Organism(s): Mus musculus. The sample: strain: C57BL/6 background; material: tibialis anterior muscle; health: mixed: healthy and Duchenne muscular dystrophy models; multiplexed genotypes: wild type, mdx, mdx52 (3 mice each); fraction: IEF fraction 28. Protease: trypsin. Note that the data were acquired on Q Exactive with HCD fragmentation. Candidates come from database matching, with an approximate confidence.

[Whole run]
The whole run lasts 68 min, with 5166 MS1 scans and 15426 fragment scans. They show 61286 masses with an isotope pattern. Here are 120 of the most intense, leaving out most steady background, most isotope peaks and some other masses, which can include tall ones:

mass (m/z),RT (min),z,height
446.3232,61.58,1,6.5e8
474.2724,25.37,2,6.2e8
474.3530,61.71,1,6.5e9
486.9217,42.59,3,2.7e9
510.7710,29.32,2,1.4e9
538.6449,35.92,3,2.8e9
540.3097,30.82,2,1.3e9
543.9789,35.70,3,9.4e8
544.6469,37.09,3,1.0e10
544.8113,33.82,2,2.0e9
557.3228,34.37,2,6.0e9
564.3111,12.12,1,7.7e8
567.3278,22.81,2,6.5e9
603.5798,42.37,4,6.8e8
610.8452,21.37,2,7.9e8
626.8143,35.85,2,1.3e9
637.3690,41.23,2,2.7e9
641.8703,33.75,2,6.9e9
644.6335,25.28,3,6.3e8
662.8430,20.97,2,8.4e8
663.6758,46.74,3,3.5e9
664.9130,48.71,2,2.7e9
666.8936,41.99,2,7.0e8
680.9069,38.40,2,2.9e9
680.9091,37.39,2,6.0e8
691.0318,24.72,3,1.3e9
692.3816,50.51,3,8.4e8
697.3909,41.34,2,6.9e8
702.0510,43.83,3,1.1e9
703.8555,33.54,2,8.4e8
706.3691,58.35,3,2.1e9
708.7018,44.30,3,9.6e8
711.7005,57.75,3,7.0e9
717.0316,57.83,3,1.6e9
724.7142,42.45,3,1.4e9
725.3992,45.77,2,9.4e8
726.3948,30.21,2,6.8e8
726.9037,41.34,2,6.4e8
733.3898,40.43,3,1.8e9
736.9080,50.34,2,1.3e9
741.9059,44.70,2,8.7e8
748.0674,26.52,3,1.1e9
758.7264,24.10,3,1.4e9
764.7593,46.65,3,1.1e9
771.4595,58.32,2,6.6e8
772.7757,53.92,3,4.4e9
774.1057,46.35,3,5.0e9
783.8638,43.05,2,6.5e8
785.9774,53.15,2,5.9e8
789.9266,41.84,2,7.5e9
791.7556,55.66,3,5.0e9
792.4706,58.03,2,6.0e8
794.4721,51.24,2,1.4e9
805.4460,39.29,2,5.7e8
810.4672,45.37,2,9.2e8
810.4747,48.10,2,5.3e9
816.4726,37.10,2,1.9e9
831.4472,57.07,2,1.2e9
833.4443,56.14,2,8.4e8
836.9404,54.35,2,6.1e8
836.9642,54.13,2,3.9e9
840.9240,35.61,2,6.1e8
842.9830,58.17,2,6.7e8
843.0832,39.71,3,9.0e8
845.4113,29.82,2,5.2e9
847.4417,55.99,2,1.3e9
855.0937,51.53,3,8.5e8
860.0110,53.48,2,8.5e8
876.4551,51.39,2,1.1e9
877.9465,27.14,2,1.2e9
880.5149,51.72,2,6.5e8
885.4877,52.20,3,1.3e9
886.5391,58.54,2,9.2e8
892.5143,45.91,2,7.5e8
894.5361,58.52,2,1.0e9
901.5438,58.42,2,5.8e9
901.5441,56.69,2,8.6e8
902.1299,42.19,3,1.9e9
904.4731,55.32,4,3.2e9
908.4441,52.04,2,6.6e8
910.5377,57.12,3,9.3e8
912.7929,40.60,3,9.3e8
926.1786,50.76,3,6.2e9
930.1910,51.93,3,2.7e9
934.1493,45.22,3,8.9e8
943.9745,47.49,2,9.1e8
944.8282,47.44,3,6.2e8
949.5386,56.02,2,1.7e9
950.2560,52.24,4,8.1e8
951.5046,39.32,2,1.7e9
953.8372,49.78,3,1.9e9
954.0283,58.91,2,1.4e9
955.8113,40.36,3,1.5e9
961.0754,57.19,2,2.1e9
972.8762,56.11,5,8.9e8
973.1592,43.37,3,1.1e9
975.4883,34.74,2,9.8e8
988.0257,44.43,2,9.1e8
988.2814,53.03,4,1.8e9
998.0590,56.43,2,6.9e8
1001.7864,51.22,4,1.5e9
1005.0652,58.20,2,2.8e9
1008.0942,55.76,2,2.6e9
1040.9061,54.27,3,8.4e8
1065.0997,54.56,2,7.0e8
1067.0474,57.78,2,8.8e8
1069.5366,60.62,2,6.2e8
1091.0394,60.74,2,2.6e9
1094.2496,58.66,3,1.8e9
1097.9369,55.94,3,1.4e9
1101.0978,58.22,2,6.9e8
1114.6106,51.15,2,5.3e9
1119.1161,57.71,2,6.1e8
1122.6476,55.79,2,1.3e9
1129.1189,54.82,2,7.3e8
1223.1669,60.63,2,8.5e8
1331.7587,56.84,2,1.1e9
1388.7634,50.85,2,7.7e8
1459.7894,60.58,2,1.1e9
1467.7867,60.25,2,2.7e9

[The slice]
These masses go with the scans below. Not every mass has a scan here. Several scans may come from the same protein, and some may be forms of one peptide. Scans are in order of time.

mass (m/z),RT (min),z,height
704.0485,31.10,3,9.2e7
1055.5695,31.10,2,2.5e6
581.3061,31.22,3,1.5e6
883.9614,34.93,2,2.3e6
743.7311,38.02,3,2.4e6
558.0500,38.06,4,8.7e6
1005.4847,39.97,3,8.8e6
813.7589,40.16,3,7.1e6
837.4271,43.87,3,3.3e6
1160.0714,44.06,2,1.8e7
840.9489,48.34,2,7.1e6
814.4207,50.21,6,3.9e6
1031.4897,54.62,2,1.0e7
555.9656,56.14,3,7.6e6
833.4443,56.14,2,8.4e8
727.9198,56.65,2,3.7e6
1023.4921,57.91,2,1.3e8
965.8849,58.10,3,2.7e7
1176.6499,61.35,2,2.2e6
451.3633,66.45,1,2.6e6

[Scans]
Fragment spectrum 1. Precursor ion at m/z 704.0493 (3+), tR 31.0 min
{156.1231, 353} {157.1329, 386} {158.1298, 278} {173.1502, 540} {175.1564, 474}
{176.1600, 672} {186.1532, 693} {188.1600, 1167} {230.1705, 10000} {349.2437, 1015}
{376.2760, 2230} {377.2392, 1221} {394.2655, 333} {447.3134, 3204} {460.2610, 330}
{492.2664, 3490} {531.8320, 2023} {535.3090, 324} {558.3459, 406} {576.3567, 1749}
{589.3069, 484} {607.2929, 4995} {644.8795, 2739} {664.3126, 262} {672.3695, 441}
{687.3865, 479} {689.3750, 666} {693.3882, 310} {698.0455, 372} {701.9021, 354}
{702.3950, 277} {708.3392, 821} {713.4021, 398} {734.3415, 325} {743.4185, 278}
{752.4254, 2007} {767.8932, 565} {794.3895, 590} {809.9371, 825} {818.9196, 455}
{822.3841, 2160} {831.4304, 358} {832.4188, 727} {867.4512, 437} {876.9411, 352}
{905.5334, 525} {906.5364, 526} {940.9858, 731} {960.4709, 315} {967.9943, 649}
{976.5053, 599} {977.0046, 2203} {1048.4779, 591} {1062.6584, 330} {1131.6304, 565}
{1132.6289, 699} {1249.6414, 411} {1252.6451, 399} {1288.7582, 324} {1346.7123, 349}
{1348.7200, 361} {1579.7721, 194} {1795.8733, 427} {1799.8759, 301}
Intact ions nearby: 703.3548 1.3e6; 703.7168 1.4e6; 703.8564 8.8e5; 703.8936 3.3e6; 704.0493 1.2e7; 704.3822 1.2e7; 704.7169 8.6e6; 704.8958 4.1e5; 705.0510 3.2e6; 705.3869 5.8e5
Candidate sequences:
#1 (+229.16)-FDDTNPEK(+229.16)EEAK(+229.16) (very strong, 99%)
Source protein: Glutamine--tRNA ligase (Qars1, Q8BML9)
Annotation:
  376.2760 y1
  447.3134 y2
  576.3567 y3
  1062.6584 y5
  531.8320 y5++
  1288.7582 y7
  644.8795 y7++
  701.9021 y8++
  752.4254 y9++
  809.9371 y10++
  867.4512 y11++
  377.2392 b1
  492.2664 b2
  607.2929 b3
  708.3392 b4
  822.3841 b5
  1048.4779 b7
  767.8932 b9++
  832.4188 b10++
  558.3459 y3-H2O
  687.3865 y4-H2O
  693.3882 y8-NH3++
  743.4185 y9-H2O++
  349.2437 a1
  794.3895 a5
  698.0455 prec-H2O+++
  713.4021 int. PEK(+229.16)E
  230.1705 tag ion

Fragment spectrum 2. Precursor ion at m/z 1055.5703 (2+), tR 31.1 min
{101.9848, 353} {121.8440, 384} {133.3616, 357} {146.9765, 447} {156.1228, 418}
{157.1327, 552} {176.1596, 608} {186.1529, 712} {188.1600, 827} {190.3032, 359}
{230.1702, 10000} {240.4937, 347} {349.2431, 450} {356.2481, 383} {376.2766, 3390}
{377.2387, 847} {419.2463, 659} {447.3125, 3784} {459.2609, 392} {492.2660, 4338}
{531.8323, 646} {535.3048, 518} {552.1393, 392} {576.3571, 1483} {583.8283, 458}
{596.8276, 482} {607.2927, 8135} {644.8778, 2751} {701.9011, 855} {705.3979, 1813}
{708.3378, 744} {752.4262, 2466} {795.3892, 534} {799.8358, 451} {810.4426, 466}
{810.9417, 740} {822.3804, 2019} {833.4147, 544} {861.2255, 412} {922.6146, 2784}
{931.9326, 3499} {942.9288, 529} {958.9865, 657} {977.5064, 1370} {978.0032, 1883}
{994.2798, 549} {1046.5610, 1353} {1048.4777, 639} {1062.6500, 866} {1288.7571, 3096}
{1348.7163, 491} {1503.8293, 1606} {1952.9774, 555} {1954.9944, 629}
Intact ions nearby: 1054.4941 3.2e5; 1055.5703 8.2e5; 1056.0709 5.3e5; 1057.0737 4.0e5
Same neutral mass as scan 1, in a different charge state and at about the same time. The peaks in common include that scan's y1, y2, y3, y5, y7, y7++, y8++ and y9++.
Candidate sequences:
#1 (+229.16)-FDDTNPEK(+229.16)EEAK(+229.16) (very strong, 99%)
Source protein: Glutamine--tRNA ligase (Qars1, Q8BML9)
Annotation:
  376.2766 y1
  447.3125 y2
  576.3571 y3
  705.3979 y4
  1062.6500 y5
  1288.7571 y7
  644.8778 y7++
  701.9011 y8++
  1503.8293 y9
  752.4262 y9++
  377.2387 b1
  492.2660 b2
  607.2927 b3
  708.3378 b4
  822.3804 b5
  1048.4777 b7
  349.2431 a1
  1046.5610 prec-H2O++
  230.1702 tag ion

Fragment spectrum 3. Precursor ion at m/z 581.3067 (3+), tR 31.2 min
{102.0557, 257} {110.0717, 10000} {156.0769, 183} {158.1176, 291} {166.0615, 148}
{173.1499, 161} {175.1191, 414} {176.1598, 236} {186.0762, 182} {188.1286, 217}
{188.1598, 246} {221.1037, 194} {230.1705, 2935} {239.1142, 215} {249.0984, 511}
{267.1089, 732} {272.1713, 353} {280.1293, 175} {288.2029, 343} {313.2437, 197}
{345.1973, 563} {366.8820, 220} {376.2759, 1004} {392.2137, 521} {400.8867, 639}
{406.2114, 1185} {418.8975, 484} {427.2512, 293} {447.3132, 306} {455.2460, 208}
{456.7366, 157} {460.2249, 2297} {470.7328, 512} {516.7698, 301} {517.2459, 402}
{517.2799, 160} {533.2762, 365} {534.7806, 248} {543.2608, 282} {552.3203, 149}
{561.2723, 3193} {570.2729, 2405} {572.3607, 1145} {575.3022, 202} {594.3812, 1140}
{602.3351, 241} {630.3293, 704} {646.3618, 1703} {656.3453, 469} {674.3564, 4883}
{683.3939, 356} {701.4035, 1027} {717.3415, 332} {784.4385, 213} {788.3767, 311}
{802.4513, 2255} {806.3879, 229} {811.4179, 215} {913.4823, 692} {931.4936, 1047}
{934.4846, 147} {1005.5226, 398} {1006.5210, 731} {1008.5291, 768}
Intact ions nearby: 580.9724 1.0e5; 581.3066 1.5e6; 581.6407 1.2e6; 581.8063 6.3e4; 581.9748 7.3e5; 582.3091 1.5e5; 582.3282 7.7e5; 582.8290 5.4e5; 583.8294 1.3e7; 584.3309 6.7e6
Candidate sequences:
#1 (+229.16)-DDTLHETED(-18.01)VK(+229.16) (strong, 85%)
#2 other (very weak, 15%)
Source protein: Cytochrome b-c1 complex subunit 7 (Uqcrb, Q9D855)
Annotation:
  376.2759 y1
  572.3607 y3
  701.4035 y4
  802.4513 y5
  931.4936 y6
  534.7806 y7++
  345.1973 b1
  460.2249 b2
  561.2723 b3
  674.3564 b4
  811.4179 b5
  406.2114 b5++
  470.7328 b6++
  683.3939 y4-H2O
  784.4385 y5-H2O
  913.4823 y6-H2O
  543.2608 b3-H2O
  656.3453 b4-H2O
  533.2762 a3
  646.3618 a4
  575.3022 prec-H2O+++
  239.1142 int. HE-CO
  249.0984 int. HE-H2O
  267.1089 int. HE
  102.0557 imm E
  110.0717 imm H
  230.1705 tag ion

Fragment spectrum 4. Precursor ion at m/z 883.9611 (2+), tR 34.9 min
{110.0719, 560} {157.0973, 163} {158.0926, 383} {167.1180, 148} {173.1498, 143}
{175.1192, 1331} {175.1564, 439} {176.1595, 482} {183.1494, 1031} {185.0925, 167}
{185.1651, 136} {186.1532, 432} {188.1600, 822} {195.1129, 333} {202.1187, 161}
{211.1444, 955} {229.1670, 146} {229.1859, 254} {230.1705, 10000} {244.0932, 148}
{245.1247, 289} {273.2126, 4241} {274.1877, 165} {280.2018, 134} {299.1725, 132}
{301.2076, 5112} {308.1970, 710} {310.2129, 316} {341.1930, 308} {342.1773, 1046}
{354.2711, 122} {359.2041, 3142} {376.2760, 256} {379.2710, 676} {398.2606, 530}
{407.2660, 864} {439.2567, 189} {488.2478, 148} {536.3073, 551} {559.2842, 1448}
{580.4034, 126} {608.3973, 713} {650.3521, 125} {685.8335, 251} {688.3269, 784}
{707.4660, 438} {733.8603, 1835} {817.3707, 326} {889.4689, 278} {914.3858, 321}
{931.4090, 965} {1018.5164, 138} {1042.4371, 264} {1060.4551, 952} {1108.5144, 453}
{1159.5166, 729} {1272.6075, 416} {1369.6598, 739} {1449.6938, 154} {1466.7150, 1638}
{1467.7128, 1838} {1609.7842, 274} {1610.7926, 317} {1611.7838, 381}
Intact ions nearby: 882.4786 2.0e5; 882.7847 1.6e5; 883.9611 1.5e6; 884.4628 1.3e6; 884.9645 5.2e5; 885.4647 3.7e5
Candidate sequences:
#1 (+229.16)-APPLVENEEAEPSR (very strong, 99%)
Source protein: PDZ domain-containing protein GIPC1 (Gipc1, Q9Z0G0)
Annotation:
  175.1192 y1
  359.2041 y3
  488.2478 y4
  559.2842 y5
  688.3269 y6
  817.3707 y7
  931.4090 y8
  1060.4551 y9
  1159.5166 y10
  1272.6075 y11
  1369.6598 y12
  1466.7150 y13
  733.8603 y13++
  301.2076 b1
  398.2606 b2
  608.3973 b4
  707.4660 b5
  158.0926 y1-NH3
  245.1247 y2-NH3
  341.1930 y3-H2O
  342.1773 y3-NH3
  914.3858 y8-NH3
  1042.4371 y9-H2O
  1449.6938 y13-NH3
  273.2126 a1
  580.4034 a4
  157.0973 int. PS-CO
  167.1180 int. PP-CO
  183.1494 int. PL-CO
  185.0925 int. PS
  195.1129 int. PP
  211.1444 int. PL
  244.0932 int. EN
  308.1970 int. PPL
  310.2129 int. PLV
  407.2660 int. PPLV
  439.2567 int. PLVE
  536.3073 int. PPLVE
  650.3521 int. PPLVEN
  230.1705 tag ion
  1467.7128 y13 13C

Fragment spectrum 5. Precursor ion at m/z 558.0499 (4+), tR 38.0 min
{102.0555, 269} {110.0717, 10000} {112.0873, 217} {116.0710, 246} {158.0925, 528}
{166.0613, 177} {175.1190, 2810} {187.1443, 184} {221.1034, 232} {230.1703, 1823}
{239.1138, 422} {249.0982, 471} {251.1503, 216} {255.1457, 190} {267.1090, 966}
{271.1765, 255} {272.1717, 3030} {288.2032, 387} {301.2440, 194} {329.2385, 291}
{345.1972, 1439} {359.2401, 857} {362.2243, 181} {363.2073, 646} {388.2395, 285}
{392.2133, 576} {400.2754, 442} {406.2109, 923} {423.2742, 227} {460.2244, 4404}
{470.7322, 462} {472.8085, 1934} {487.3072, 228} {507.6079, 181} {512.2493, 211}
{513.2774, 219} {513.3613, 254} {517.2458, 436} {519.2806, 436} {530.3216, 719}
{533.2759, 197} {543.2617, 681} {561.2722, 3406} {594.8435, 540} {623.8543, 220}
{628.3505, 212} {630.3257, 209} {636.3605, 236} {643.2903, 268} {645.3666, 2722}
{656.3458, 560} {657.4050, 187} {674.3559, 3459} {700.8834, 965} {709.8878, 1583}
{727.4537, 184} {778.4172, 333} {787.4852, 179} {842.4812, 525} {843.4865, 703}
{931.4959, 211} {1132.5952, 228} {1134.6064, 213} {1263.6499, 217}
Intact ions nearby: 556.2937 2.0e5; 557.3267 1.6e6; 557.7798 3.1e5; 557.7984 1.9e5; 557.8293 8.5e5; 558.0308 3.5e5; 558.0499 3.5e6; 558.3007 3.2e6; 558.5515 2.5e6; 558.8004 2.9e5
Compared with scan 3, this peptide measures about 487.27 Da heavier. Recurring here: that scan's b1, b2, b3, b4, b5++ and b6++. Shifted by that mass, divided by the ion's charge: that scan's y7++ to 778.4172 (y11++ here).
Candidate sequences:
#1 (+229.16)-DDTLHETEDVK(+229.16)EAIR (very strong, 99%)
Source protein: Cytochrome b-c1 complex subunit 7 (Uqcrb, Q9D855)
Annotation:
  175.1190 y1
  288.2032 y2
  359.2401 y3
  423.2742 y5++
  472.8085 y6++
  530.3216 y7++
  594.8435 y8++
  645.3666 y9++
  709.8878 y10++
  778.4172 y11++
  519.2806 y11+++
  345.1972 b1
  460.2244 b2
  561.2722 b3
  674.3559 b4
  406.2109 b5++
  470.7322 b6++
  643.2903 b9++
  158.0925 y1-NH3
  271.1765 y2-NH3
  636.3605 y9-H2O++
  700.8834 y10-H2O++
  543.2617 b3-H2O
  656.3458 b4-H2O
  512.2493 b7-H2O++
  533.2759 a3
  239.1138 int. HE-CO
  249.0982 int. HE-H2O
  251.1503 int. LH
  267.1090 int. HE
  487.3072 int. K(+229.16)E
  102.0555 imm E
  110.0717 imm H
  112.0873 imm R-NH3
  230.1703 tag ion

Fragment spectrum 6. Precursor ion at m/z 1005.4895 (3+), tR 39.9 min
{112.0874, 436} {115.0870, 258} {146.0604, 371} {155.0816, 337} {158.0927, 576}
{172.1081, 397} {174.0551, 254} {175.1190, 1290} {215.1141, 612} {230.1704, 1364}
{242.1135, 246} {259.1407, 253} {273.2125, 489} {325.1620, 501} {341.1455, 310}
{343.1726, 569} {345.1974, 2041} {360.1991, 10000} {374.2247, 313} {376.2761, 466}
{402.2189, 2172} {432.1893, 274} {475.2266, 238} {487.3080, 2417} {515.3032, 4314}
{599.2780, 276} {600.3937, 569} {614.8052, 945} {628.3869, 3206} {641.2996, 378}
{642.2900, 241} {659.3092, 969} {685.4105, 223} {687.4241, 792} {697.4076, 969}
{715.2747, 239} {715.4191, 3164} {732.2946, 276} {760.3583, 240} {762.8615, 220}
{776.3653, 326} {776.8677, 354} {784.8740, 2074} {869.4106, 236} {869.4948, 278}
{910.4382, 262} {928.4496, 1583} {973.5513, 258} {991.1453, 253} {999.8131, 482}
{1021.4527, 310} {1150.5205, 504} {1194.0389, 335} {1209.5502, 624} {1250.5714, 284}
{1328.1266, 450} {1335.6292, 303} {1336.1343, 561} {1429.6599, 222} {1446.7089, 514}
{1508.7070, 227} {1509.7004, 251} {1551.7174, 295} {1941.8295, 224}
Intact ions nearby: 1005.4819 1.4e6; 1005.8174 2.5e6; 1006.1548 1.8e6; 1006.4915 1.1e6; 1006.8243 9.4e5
Candidate sequences:
#1 (+229.16)-DGLLSPGSW(+3.99)NGEPGGEGSRPATPSDGAGR (strong, 85%)
#2 other (very weak, 15%)
Source protein: Junctophilin-2 (Jph2, Q9ET78)
Annotation:
  175.1190 y1
  360.1991 y4
  475.2266 y5
  659.3092 y7
  760.3583 y8
  928.4496 y10
  614.8052 y13++
  784.8740 y17++
  1150.5205 y24++
  1194.0389 y25++
  1250.5714 y26++
  1335.6292 y28++
  345.1974 b1
  402.2189 b2
  515.3032 b3
  628.3869 b4
  715.4191 b5
  869.4948 b7
  1446.7089 b12
  1328.1266 b25++
  158.0927 y1-NH3
  215.1141 y2-NH3
  343.1726 y4-NH3
  641.2996 y7-H2O
  642.2900 y7-NH3
  910.4382 y10-H2O
  1551.7174 y17-NH3
  776.3653 y17-NH3++
  1021.4527 y21-NH3++
  697.4076 b5-H2O
  374.2247 a2
  487.3080 a3
  600.3937 a4
  687.4241 a5
  999.8131 prec-NH3+++
  155.0816 int. PG
  242.1135 int. SPG
  341.1455 int. GEPG
  432.1893 int. PGSW(+3.99)
  112.0874 imm R-NH3
  230.1704 tag ion
  776.8677 y17-NH3++ 13C
  1336.1343 y28++ 13C

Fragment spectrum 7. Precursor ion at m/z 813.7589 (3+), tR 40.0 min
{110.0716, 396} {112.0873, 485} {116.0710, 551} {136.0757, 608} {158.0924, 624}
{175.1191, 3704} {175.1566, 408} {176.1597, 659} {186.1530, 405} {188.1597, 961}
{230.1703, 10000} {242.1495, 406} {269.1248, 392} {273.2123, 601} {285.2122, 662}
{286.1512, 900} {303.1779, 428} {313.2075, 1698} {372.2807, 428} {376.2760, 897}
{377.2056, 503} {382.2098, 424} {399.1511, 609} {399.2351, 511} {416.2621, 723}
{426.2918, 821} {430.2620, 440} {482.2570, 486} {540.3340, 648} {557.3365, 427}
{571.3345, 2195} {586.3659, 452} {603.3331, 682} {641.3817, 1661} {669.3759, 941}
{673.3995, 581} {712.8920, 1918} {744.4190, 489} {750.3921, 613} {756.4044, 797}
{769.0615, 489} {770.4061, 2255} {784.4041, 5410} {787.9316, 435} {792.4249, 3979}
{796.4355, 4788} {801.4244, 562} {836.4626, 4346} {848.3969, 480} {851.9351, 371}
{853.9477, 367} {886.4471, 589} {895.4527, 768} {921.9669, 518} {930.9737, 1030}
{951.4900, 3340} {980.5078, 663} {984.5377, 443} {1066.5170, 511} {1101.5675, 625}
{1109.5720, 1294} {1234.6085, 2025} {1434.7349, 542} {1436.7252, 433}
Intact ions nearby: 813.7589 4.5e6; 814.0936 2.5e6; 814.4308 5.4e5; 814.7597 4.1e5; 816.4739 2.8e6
Candidate sequences:
#1 (+229.16)-M(+15.99)LNEDK(+229.16)PADDYSAVLQR (very strong, 99%)
Source protein: Sarcalumenin (Srl, Q7TQ48)
Annotation:
  175.1191 y1
  303.1779 y2
  416.2621 y3
  586.3659 y5
  673.3995 y6
  836.4626 y7
  951.4900 y8
  1066.5170 y9
  1234.6085 y11
  796.4355 y12++
  853.9477 y13++
  377.2056 b1
  848.3969 b5
  603.3331 b6++
  158.0924 y1-NH3
  286.1512 y2-NH3
  399.2351 y3-NH3
  426.2918 b2-CH4SO
  540.3340 b3-CH4SO
  669.3759 b4-CH4SO
  784.4041 b5-CH4SO
  792.4249 prec-CH4SO+++
  399.1511 int. PADD
  641.3817 int. DK(+229.16)PA
  112.0873 imm R-NH3
  136.0757 imm Y
  230.1703 tag ion

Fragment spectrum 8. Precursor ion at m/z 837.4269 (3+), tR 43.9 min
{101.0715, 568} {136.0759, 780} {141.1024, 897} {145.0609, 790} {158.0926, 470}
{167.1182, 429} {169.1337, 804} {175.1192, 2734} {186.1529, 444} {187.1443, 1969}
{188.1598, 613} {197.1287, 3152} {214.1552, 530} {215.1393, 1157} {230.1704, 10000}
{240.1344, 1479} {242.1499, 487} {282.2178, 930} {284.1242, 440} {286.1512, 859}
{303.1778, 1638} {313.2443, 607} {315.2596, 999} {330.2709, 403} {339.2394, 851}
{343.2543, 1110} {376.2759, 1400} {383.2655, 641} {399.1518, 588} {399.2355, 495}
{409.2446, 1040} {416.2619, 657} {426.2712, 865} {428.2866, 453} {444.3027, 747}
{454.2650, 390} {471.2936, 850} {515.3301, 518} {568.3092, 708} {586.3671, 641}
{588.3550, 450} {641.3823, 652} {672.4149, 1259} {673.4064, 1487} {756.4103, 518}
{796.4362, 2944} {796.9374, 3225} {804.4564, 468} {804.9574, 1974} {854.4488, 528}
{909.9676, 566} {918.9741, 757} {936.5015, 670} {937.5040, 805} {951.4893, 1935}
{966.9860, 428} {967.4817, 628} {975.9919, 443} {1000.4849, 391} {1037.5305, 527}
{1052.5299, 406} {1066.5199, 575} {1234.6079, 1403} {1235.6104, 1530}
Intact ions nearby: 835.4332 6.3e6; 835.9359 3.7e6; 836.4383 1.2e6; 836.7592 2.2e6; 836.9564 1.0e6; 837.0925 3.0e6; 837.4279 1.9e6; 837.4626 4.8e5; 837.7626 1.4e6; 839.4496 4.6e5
Candidate sequences:
#1 (+229.16)-TLMLNEDK(+100.02)PADDYSAVLQR with an M+2 precursor (strong, 90%)
Source protein: Sarcalumenin (Srl, Q7TQ48)
Annotation:
  175.1192 y1
  303.1778 y2
  416.2619 y3
  515.3301 y4
  586.3671 y5
  673.4064 y6
  951.4893 y8
  1066.5199 y9
  1234.6079 y11
  444.3027 b2
  158.0926 y1-NH3
  286.1512 y2-NH3
  399.2355 y3-NH3
  284.1242 int. PAD
  399.1518 int. PADD
  101.0715 imm Q
  136.0759 imm Y
  230.1704 tag ion
  1235.6104 y11 13C

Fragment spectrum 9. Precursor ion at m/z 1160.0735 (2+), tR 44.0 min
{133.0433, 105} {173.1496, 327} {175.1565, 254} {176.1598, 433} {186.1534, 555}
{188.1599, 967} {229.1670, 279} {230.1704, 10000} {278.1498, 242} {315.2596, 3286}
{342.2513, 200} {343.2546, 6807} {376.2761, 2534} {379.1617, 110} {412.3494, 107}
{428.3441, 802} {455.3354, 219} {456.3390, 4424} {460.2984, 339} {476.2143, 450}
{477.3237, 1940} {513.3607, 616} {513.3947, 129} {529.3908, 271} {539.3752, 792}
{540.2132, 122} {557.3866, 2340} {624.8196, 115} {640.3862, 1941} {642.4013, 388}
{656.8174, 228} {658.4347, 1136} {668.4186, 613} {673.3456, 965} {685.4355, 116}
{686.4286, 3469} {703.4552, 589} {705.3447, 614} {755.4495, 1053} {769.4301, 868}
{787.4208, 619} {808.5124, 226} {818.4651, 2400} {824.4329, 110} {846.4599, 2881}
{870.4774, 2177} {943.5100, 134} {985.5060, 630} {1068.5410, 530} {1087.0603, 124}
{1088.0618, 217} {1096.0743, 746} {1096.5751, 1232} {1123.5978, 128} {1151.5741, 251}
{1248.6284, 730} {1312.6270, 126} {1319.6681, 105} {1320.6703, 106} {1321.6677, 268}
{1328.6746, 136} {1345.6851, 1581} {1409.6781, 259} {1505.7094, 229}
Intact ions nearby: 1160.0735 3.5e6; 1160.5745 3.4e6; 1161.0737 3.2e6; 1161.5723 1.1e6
Candidate sequences:
#1 (+229.16)-LLTEC(+57.02)PPM(+15.99)M(+15.99)DTEYTK(+229.16) (very strong, 99%)
Source protein: Exportin-2 (Cse1l, Q9ERK4)
Annotation:
  376.2761 y1
  477.3237 y2
  640.3862 y3
  769.4301 y4
  870.4774 y5
  985.5060 y6
  343.2546 b1
  456.3390 b2
  557.3866 b3
  686.4286 b4
  846.4599 b5
  943.5100 b6
  460.2984 y2-NH3
  1068.5410 y7-CH4SO
  1312.6270 y9-CH4SO
  1409.6781 y10-CH4SO
  539.3752 b3-H2O
  668.4186 b4-H2O
  1123.5978 b8-CH4SO
  315.2596 a1
  428.3441 a2
  529.3908 a3
  658.4347 a4
  818.4651 a5
  133.0433 imm C(cam)
  230.1704 tag ion

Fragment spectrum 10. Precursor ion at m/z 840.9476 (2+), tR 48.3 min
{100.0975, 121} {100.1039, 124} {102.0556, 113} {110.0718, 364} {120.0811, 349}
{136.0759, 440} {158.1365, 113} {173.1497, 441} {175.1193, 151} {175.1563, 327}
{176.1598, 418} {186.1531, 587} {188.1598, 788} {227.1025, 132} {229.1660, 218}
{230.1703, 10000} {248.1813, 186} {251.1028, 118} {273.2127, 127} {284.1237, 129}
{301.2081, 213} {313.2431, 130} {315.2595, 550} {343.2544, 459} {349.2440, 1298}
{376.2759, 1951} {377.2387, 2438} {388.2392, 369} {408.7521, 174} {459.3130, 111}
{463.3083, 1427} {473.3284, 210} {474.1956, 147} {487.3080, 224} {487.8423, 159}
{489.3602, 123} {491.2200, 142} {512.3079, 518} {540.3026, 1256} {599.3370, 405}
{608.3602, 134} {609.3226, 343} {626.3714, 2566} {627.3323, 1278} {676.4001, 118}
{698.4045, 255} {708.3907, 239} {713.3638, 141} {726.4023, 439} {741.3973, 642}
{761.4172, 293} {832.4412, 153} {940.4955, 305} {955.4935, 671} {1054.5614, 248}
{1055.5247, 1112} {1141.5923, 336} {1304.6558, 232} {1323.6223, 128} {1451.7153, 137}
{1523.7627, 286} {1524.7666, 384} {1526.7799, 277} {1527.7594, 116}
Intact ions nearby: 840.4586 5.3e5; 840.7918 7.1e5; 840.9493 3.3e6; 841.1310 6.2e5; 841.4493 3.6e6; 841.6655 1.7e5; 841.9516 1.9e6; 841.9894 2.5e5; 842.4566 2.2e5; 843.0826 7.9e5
Candidate sequences:
#1 (+229.16)-FYSVN(+0.98)VDYSK(+229.16) (strong, 90%)
Source protein: Cytochrome c oxidase subunit NDUFA4 (Ndufa4, Q62425)
Annotation:
  376.2759 y1
  463.3083 y2
  626.3714 y3
  741.3973 y4
  955.4935 y6
  1054.5614 y7
  1141.5923 y8
  1304.6558 y9
  377.2387 b1
  540.3026 b2
  627.3323 b3
  726.4023 b4
  940.4955 b6
  1055.5247 b7
  608.3602 y3-H2O
  609.3226 b3-H2O
  708.3907 b4-H2O
  349.2440 a1
  512.3079 a2
  599.3370 a3
  698.4045 a4
  832.4412 prec-NH3++
  251.1028 int. YS
  120.0811 imm F
  136.0759 imm Y
  230.1703 tag ion

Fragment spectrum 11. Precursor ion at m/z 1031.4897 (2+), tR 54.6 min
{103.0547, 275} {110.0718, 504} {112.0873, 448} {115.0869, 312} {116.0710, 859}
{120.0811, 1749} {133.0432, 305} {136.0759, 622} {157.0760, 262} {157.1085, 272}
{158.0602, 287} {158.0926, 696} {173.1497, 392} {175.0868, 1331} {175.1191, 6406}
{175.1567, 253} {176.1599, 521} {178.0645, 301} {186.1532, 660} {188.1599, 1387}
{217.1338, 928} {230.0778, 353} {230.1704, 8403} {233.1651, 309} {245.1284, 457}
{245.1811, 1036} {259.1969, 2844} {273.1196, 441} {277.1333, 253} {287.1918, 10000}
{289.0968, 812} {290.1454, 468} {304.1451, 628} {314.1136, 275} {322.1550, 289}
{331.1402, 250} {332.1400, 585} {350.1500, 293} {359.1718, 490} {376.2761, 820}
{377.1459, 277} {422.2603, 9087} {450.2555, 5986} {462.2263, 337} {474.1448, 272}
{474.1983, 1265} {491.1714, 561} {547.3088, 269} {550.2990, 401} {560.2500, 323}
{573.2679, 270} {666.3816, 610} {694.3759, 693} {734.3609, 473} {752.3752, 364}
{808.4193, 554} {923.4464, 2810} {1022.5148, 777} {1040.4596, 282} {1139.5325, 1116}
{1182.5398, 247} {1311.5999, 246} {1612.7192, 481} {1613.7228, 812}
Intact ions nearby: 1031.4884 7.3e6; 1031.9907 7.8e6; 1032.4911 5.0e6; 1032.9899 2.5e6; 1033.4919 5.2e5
Candidate sequences:
#1 (+229.16)-GYPFNDVC(+57.02)QW(+15.99)FIDR (strong, 90%)
Source protein: Sarcalumenin (Srl, Q7TQ48)
Annotation:
  175.1191 y1
  290.1454 y2
  550.2990 y4
  752.3752 y5
  1040.4596 y7
  1139.5325 y8
  1612.7192 y12
  287.1918 b1
  450.2555 b2
  547.3088 b3
  694.3759 b4
  808.4193 b5
  923.4464 b6
  1022.5148 b7
  1182.5398 b8
  157.1085 y1-H2O
  158.0926 y1-NH3
  273.1196 y2-NH3
  734.3609 y5-H2O
  259.1969 a1
  422.2603 a2
  666.3816 a4
  217.1338 int. PF-CO
  230.0778 int. ND
  245.1284 int. PF
  289.0968 int. C(+57.02)Q
  322.1550 int. W(+15.99)F-CO
  331.1402 int. QW(+15.99)
  350.1500 int. W(+15.99)F
  359.1718 int. PFN
  377.1459 int. FND
  474.1983 int. PFND
  491.1714 int. C(+57.02)QW(+15.99)
  573.2679 int. PFNDV
  112.0873 imm R-NH3
  120.0811 imm F
  133.0432 imm C(cam)
  136.0759 imm Y
  230.1704 tag ion
  1613.7228 y12 13C

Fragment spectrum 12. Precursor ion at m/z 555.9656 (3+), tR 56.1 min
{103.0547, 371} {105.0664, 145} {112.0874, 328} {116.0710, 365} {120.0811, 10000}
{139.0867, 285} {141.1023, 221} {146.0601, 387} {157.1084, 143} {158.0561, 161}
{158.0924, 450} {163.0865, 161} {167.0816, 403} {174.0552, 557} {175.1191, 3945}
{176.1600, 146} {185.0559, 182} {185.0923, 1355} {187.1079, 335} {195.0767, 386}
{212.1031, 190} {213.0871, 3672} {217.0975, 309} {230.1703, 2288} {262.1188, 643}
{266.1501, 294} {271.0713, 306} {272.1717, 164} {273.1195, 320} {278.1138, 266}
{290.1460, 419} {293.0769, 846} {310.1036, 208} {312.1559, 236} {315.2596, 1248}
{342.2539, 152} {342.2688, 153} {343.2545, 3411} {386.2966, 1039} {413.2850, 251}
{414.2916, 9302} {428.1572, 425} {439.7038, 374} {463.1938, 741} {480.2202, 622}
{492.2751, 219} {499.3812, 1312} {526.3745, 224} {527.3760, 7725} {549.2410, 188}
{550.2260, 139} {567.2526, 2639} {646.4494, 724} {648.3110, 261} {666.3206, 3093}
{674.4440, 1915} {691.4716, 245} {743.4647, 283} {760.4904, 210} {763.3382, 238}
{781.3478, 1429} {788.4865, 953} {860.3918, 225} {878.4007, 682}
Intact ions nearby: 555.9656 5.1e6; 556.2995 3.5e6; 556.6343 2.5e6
Candidate sequences:
#1 (+229.16)-LALFNPDVSW(+3.99)DR (strong, 90%)
Source protein: Cytochrome c oxidase subunit NDUFA4 (Ndufa4, Q62425)
Annotation:
  175.1191 y1
  290.1460 y2
  480.2202 y3
  567.2526 y4
  666.3206 y5
  781.3478 y6
  878.4007 y7
  439.7038 y7++
  343.2545 b1
  414.2916 b2
  527.3760 b3
  674.4440 b4
  788.4865 b5
  157.1084 y1-H2O
  158.0924 y1-NH3
  273.1195 y2-NH3
  463.1938 y3-NH3
  549.2410 y4-H2O
  550.2260 y4-NH3
  648.3110 y5-H2O
  763.3382 y6-H2O
  860.3918 y7-H2O
  315.2596 a1
  386.2966 a2
  499.3812 a3
  646.4494 a4
  760.4904 a5
  185.0923 int. PD-CO
  187.1079 int. VS
  212.1031 int. NP
  213.0871 int. PD
  262.1188 int. FN
  278.1138 int. SW(+3.99)
  312.1559 int. PDV
  112.0874 imm R-NH3
  120.0811 imm F
  230.1703 tag ion

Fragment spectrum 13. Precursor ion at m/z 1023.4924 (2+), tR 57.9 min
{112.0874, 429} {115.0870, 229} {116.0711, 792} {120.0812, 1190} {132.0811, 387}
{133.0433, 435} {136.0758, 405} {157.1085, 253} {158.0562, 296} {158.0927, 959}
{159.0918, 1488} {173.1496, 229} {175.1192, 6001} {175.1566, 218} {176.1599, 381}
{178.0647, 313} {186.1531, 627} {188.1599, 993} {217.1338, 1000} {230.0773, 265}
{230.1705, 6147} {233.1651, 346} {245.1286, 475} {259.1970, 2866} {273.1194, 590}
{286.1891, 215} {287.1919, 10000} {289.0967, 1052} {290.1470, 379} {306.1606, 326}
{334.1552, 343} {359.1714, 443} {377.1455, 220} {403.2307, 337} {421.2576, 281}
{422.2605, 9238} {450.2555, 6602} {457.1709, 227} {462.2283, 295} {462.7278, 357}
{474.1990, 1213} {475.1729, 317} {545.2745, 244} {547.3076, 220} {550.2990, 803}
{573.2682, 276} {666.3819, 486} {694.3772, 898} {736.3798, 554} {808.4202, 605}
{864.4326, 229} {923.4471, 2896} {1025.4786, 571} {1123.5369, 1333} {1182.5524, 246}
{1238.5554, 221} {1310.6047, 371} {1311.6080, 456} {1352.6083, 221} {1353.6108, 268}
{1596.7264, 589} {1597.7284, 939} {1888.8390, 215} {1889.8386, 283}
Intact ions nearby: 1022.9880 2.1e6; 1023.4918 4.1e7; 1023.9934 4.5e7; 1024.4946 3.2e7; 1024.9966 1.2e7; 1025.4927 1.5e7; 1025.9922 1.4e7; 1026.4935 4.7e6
Compared with scan 11, the neutral mass is about 15.99 Da lighter. Shared peaks include scan 11's b3, b4, b5, b6, b8, y1, y2 and y4. Moved by the same mass: scan 11's y5 to 736.3798, y8 to 1123.5369, y12 to 1596.7264.
Candidate sequences:
#1 (+229.16)-GYPFNDVC(+57.02)QWFIDR (very strong, 99%)
Source protein: Sarcalumenin (Srl, Q7TQ48)
Annotation:
  175.1192 y1
  290.1470 y2
  403.2307 y3
  550.2990 y4
  736.3798 y5
  864.4326 y6
  1123.5369 y8
  1238.5554 y9
  1352.6083 y10
  1596.7264 y12
  287.1919 b1
  450.2555 b2
  547.3076 b3
  694.3772 b4
  808.4202 b5
  923.4471 b6
  1182.5524 b8
  1310.6047 b9
  157.1085 y1-H2O
  158.0927 y1-NH3
  273.1194 y2-NH3
  259.1970 a1
  422.2605 a2
  666.3819 a4
  217.1338 int. PF-CO
  230.0773 int. ND
  245.1286 int. PF
  289.0967 int. C(+57.02)Q
  306.1606 int. WF-CO
  334.1552 int. WF
  359.1714 int. PFN
  377.1455 int. FND
  474.1990 int. PFND
  475.1729 int. C(+57.02)QW
  573.2682 int. PFNDV
  112.0874 imm R-NH3
  120.0812 imm F
  133.0433 imm C(cam)
  136.0758 imm Y
  159.0918 imm W
  230.1705 tag ion
  1311.6080 b9 13C
  1353.6108 y10 13C
  1597.7284 y12 13C

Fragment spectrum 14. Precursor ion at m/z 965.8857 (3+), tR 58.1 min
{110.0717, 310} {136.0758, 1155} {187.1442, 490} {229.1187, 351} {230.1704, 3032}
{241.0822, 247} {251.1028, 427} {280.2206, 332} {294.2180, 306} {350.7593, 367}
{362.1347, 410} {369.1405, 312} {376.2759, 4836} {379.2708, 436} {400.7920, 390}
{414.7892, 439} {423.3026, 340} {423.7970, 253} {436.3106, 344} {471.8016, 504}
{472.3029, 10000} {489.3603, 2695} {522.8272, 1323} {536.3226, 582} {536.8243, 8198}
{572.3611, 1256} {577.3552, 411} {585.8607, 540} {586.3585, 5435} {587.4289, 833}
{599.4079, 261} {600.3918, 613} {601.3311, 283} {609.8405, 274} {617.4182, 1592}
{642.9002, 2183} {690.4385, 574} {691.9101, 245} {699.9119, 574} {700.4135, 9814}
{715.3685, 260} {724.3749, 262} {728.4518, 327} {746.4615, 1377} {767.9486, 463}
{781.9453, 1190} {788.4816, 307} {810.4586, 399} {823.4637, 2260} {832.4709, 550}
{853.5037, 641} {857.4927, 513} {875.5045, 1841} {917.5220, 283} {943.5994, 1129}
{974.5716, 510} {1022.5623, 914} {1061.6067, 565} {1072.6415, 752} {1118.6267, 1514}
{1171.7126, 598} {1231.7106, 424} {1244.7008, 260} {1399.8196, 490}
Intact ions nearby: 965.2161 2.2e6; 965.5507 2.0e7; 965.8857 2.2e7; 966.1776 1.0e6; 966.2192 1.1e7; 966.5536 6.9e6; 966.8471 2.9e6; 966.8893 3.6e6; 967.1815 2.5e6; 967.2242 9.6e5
Candidate sequences:
#1 (+229.16)-K(+229.16)LGADEVIDYTLGSVEEQLK(+229.16) with an M+1 precursor (very strong, 99%)
Source protein: NAD(P)H oxidoreductase RTN4IP1, mitochondrial (Rtn4ip1, Q924D0)
Annotation:
  376.2759 y1
  489.3603 y2
  617.4182 y3
  746.4615 y4
  875.5045 y5
  974.5716 y6
  1061.6067 y7
  1118.6267 y8
  1231.7106 y9
  587.4289 b1
  294.2180 b1++
  350.7593 b2++
  379.2708 b3++
  414.7892 b4++
  943.5994 b5
  472.3029 b5++
  1072.6415 b6
  536.8243 b6++
  1171.7126 b7
  586.3585 b7++
  642.9002 b8++
  1399.8196 b9
  700.4135 b9++
  781.9453 b10++
  832.4709 b11++
  917.5220 b13++
  599.4079 y3-H2O
  600.3918 y3-NH3
  728.4518 y4-H2O
  857.4927 y5-H2O
  577.3552 b7-H2O++
  823.4637 b11-H2O++
  229.1187 int. EV
  136.0758 imm Y
  230.1704 tag ion

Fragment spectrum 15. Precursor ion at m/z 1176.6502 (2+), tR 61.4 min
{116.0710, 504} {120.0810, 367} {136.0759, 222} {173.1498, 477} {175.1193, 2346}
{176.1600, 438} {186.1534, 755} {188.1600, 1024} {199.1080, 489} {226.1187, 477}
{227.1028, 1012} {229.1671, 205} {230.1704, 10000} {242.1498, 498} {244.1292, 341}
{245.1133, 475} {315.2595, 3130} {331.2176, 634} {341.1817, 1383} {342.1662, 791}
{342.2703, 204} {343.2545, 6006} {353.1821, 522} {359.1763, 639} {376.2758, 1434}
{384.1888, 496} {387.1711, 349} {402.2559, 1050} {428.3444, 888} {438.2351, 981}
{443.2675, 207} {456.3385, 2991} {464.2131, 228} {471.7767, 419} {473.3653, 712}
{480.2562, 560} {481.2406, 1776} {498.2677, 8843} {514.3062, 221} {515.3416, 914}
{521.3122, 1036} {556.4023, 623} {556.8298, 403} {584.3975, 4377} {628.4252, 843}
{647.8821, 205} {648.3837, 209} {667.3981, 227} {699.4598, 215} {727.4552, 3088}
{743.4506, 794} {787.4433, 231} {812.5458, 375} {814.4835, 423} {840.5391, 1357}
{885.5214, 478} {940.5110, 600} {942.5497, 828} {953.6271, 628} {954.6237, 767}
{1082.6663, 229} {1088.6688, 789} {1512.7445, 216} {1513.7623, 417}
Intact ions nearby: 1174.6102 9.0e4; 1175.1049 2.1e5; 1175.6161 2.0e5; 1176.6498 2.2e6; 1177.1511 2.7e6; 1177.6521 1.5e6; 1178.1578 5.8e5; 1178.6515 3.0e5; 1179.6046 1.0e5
Candidate sequences:
#1 (+229.16)-LLQE(+14.02)ILENSESLLEPPER (strong, 90%)
Source protein: Junctophilin-2 (Jph2, Q9ET78)
Annotation:
  175.1193 y1
  498.2677 y4
  940.5110 y8
  1512.7445 y13
  343.2545 b1
  456.3385 b2
  584.3975 b3
  727.4552 b4
  840.5391 b5
  953.6271 b6
  1082.6663 b7
  384.1888 y3-NH3
  480.2562 y4-H2O
  481.2406 y4-NH3
  315.2595 a1
  428.3444 a2
  556.4023 a3
  699.4598 a4
  812.5458 a5
  199.1080 int. EP-CO
  227.1028 int. EP
  242.1498 int. LQ
  230.1704 tag ion

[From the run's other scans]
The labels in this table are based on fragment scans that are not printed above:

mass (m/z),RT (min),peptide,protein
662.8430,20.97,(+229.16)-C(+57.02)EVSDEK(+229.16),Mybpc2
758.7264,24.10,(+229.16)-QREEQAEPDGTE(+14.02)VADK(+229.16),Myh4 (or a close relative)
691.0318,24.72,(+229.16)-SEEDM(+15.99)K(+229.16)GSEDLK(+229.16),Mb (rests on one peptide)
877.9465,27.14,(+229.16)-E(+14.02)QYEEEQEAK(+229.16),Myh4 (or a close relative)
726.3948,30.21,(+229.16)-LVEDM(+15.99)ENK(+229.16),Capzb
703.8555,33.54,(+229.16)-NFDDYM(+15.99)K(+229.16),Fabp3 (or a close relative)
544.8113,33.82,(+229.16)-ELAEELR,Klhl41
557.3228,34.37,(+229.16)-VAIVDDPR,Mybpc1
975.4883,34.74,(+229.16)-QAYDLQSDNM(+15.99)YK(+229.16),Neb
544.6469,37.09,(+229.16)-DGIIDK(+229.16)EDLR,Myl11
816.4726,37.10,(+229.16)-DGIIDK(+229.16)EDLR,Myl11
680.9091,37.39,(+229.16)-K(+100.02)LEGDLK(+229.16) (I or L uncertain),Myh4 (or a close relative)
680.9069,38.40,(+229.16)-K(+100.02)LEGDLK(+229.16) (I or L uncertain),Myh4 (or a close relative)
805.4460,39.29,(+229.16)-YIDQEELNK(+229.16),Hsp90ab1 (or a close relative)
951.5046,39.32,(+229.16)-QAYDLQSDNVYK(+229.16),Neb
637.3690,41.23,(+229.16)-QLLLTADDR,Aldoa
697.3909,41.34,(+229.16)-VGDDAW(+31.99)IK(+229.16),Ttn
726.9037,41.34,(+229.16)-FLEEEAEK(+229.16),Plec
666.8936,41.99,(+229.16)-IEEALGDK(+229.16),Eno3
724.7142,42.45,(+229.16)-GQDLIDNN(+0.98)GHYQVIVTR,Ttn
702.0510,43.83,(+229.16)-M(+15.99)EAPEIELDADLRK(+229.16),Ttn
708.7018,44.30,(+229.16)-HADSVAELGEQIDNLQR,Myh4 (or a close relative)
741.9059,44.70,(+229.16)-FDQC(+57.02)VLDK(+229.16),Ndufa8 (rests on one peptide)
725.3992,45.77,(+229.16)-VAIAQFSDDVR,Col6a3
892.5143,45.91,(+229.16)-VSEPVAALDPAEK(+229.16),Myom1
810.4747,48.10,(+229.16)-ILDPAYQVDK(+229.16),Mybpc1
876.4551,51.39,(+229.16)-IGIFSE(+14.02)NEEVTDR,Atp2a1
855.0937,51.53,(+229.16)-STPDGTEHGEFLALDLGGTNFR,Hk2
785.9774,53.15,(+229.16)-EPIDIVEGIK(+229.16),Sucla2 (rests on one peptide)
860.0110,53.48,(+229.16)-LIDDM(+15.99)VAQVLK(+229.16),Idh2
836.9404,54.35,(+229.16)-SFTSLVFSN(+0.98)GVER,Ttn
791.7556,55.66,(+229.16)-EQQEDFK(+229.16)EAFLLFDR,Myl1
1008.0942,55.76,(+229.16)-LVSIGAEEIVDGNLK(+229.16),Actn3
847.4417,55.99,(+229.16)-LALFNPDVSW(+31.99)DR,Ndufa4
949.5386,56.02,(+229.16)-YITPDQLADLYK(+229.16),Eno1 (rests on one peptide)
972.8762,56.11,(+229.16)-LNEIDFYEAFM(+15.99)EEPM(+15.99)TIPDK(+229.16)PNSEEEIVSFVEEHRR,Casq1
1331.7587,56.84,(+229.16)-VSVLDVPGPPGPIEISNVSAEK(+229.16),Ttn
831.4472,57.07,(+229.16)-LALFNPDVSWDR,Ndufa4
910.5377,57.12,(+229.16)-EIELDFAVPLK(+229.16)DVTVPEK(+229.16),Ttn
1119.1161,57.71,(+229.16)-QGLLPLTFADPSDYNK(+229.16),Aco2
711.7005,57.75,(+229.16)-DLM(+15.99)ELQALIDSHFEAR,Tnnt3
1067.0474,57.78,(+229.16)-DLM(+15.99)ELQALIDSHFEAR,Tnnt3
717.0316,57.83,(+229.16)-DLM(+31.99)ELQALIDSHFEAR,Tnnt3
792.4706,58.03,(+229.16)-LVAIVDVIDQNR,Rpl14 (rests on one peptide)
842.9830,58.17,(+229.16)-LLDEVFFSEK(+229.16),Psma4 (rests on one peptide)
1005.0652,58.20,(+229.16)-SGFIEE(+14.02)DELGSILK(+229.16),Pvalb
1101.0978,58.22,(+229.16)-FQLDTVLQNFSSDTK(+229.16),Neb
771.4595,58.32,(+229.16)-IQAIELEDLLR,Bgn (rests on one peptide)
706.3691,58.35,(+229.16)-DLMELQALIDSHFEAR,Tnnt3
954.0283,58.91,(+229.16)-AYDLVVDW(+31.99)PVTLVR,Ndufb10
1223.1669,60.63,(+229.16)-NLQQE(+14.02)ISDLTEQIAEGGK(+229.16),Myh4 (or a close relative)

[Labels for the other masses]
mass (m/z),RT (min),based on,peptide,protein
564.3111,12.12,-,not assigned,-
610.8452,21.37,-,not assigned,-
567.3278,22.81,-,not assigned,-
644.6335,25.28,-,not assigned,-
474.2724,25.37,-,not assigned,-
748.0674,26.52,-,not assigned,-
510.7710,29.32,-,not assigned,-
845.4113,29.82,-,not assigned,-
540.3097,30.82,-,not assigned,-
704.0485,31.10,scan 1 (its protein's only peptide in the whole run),(+229.16)-FDDTNPEK(+229.16)EEAK(+229.16),Qars1 (rests on one peptide)
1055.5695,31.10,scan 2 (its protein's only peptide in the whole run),(+229.16)-FDDTNPEK(+229.16)EEAK(+229.16),Qars1 (rests on one peptide)
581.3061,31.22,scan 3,(+229.16)-DDTLHETED(-18.01)VK(+229.16),Uqcrb
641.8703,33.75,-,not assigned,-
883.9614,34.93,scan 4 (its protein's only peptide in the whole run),(+229.16)-APPLVENEEAEPSR,Gipc1 (rests on one peptide)
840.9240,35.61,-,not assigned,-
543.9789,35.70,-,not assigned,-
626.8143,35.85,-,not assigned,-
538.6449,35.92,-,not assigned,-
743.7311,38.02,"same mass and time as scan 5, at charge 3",(+229.16)-DDTLHETEDVK(+229.16)EAIR,Uqcrb
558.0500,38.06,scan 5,(+229.16)-DDTLHETEDVK(+229.16)EAIR,Uqcrb
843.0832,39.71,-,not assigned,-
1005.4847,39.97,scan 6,(+229.16)-DGLLSPGSW(+3.99)NGEPGGEGSRPATPSDGAGR,Jph2
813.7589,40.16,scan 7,(+229.16)-M(+15.99)LNEDK(+229.16)PADDYSAVLQR,Srl
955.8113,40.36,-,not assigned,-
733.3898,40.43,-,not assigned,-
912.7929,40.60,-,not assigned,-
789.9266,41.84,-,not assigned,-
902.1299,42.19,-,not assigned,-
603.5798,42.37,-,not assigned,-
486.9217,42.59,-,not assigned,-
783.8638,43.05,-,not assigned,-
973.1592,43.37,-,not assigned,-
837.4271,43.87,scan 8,(+229.16)-TLMLNEDK(+100.02)PADDYSAVLQR with an M+2 precursor,Srl
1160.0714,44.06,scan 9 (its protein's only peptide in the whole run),(+229.16)-LLTEC(+57.02)PPM(+15.99)M(+15.99)DTEYTK(+229.16),Cse1l (rests on one peptide)
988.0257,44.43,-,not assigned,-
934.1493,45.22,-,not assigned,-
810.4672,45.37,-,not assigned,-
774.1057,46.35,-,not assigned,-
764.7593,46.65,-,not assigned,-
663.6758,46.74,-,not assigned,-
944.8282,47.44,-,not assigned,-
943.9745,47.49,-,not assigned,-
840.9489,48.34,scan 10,(+229.16)-FYSVN(+0.98)VDYSK(+229.16),Ndufa4
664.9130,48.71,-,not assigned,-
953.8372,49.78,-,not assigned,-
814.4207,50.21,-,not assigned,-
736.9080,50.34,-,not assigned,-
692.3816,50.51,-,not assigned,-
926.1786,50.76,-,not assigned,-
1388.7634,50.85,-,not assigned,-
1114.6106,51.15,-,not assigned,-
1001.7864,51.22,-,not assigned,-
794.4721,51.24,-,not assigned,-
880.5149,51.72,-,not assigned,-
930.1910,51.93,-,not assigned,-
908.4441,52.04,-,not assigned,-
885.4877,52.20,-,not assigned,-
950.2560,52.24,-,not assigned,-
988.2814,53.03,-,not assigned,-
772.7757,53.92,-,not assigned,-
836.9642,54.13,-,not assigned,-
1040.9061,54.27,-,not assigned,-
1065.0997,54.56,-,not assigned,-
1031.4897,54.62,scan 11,(+229.16)-GYPFNDVC(+57.02)QW(+15.99)FIDR,Srl
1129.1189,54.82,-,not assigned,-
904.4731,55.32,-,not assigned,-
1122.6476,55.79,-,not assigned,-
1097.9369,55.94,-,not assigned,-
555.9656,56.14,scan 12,(+229.16)-LALFNPDVSW(+3.99)DR,Ndufa4
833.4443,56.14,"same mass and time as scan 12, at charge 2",(+229.16)-LALFNPDVSW(+3.99)DR,Ndufa4
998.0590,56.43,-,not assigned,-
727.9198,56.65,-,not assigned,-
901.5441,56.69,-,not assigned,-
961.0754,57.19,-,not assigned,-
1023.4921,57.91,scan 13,(+229.16)-GYPFNDVC(+57.02)QWFIDR,Srl
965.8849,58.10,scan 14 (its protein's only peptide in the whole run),(+229.16)-K(+229.16)LGADEVIDYTLGSVEEQLK(+229.16) with an M+1 precursor,Rtn4ip1 (rests on one peptide)
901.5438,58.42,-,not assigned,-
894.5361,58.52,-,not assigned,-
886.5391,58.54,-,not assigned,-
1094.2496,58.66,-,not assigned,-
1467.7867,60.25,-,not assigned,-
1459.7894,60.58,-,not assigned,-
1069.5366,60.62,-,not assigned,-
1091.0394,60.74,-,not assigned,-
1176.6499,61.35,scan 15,(+229.16)-LLQE(+14.02)ILENSESLLEPPER,Jph2
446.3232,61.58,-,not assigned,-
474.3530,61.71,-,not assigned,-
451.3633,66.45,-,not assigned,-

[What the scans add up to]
- Scans 3 and 5: 2 peptides of Cytochrome b-c1 complex subunit 7 (Uqcrb, Q9D855). These scans cover residues 35-49 of its 111 residues.
- Scans 6 and 15: 2 peptides of Junctophilin-2 (Jph2, Q9ET78). These scans cover residues 432-449 and 497-525 of its 696 residues.
- Scans 7, 8, 11 and 13: 3 peptides of Sarcalumenin (Srl, Q7TQ48). These scans cover residues 40-58 and 203-216 of its 472 residues.
- Scans 10 and 12: 2 peptides of Cytochrome c oxidase subunit NDUFA4 (Ndufa4, Q62425). These scans cover residues 36-47 and 65-74 of its 82 residues.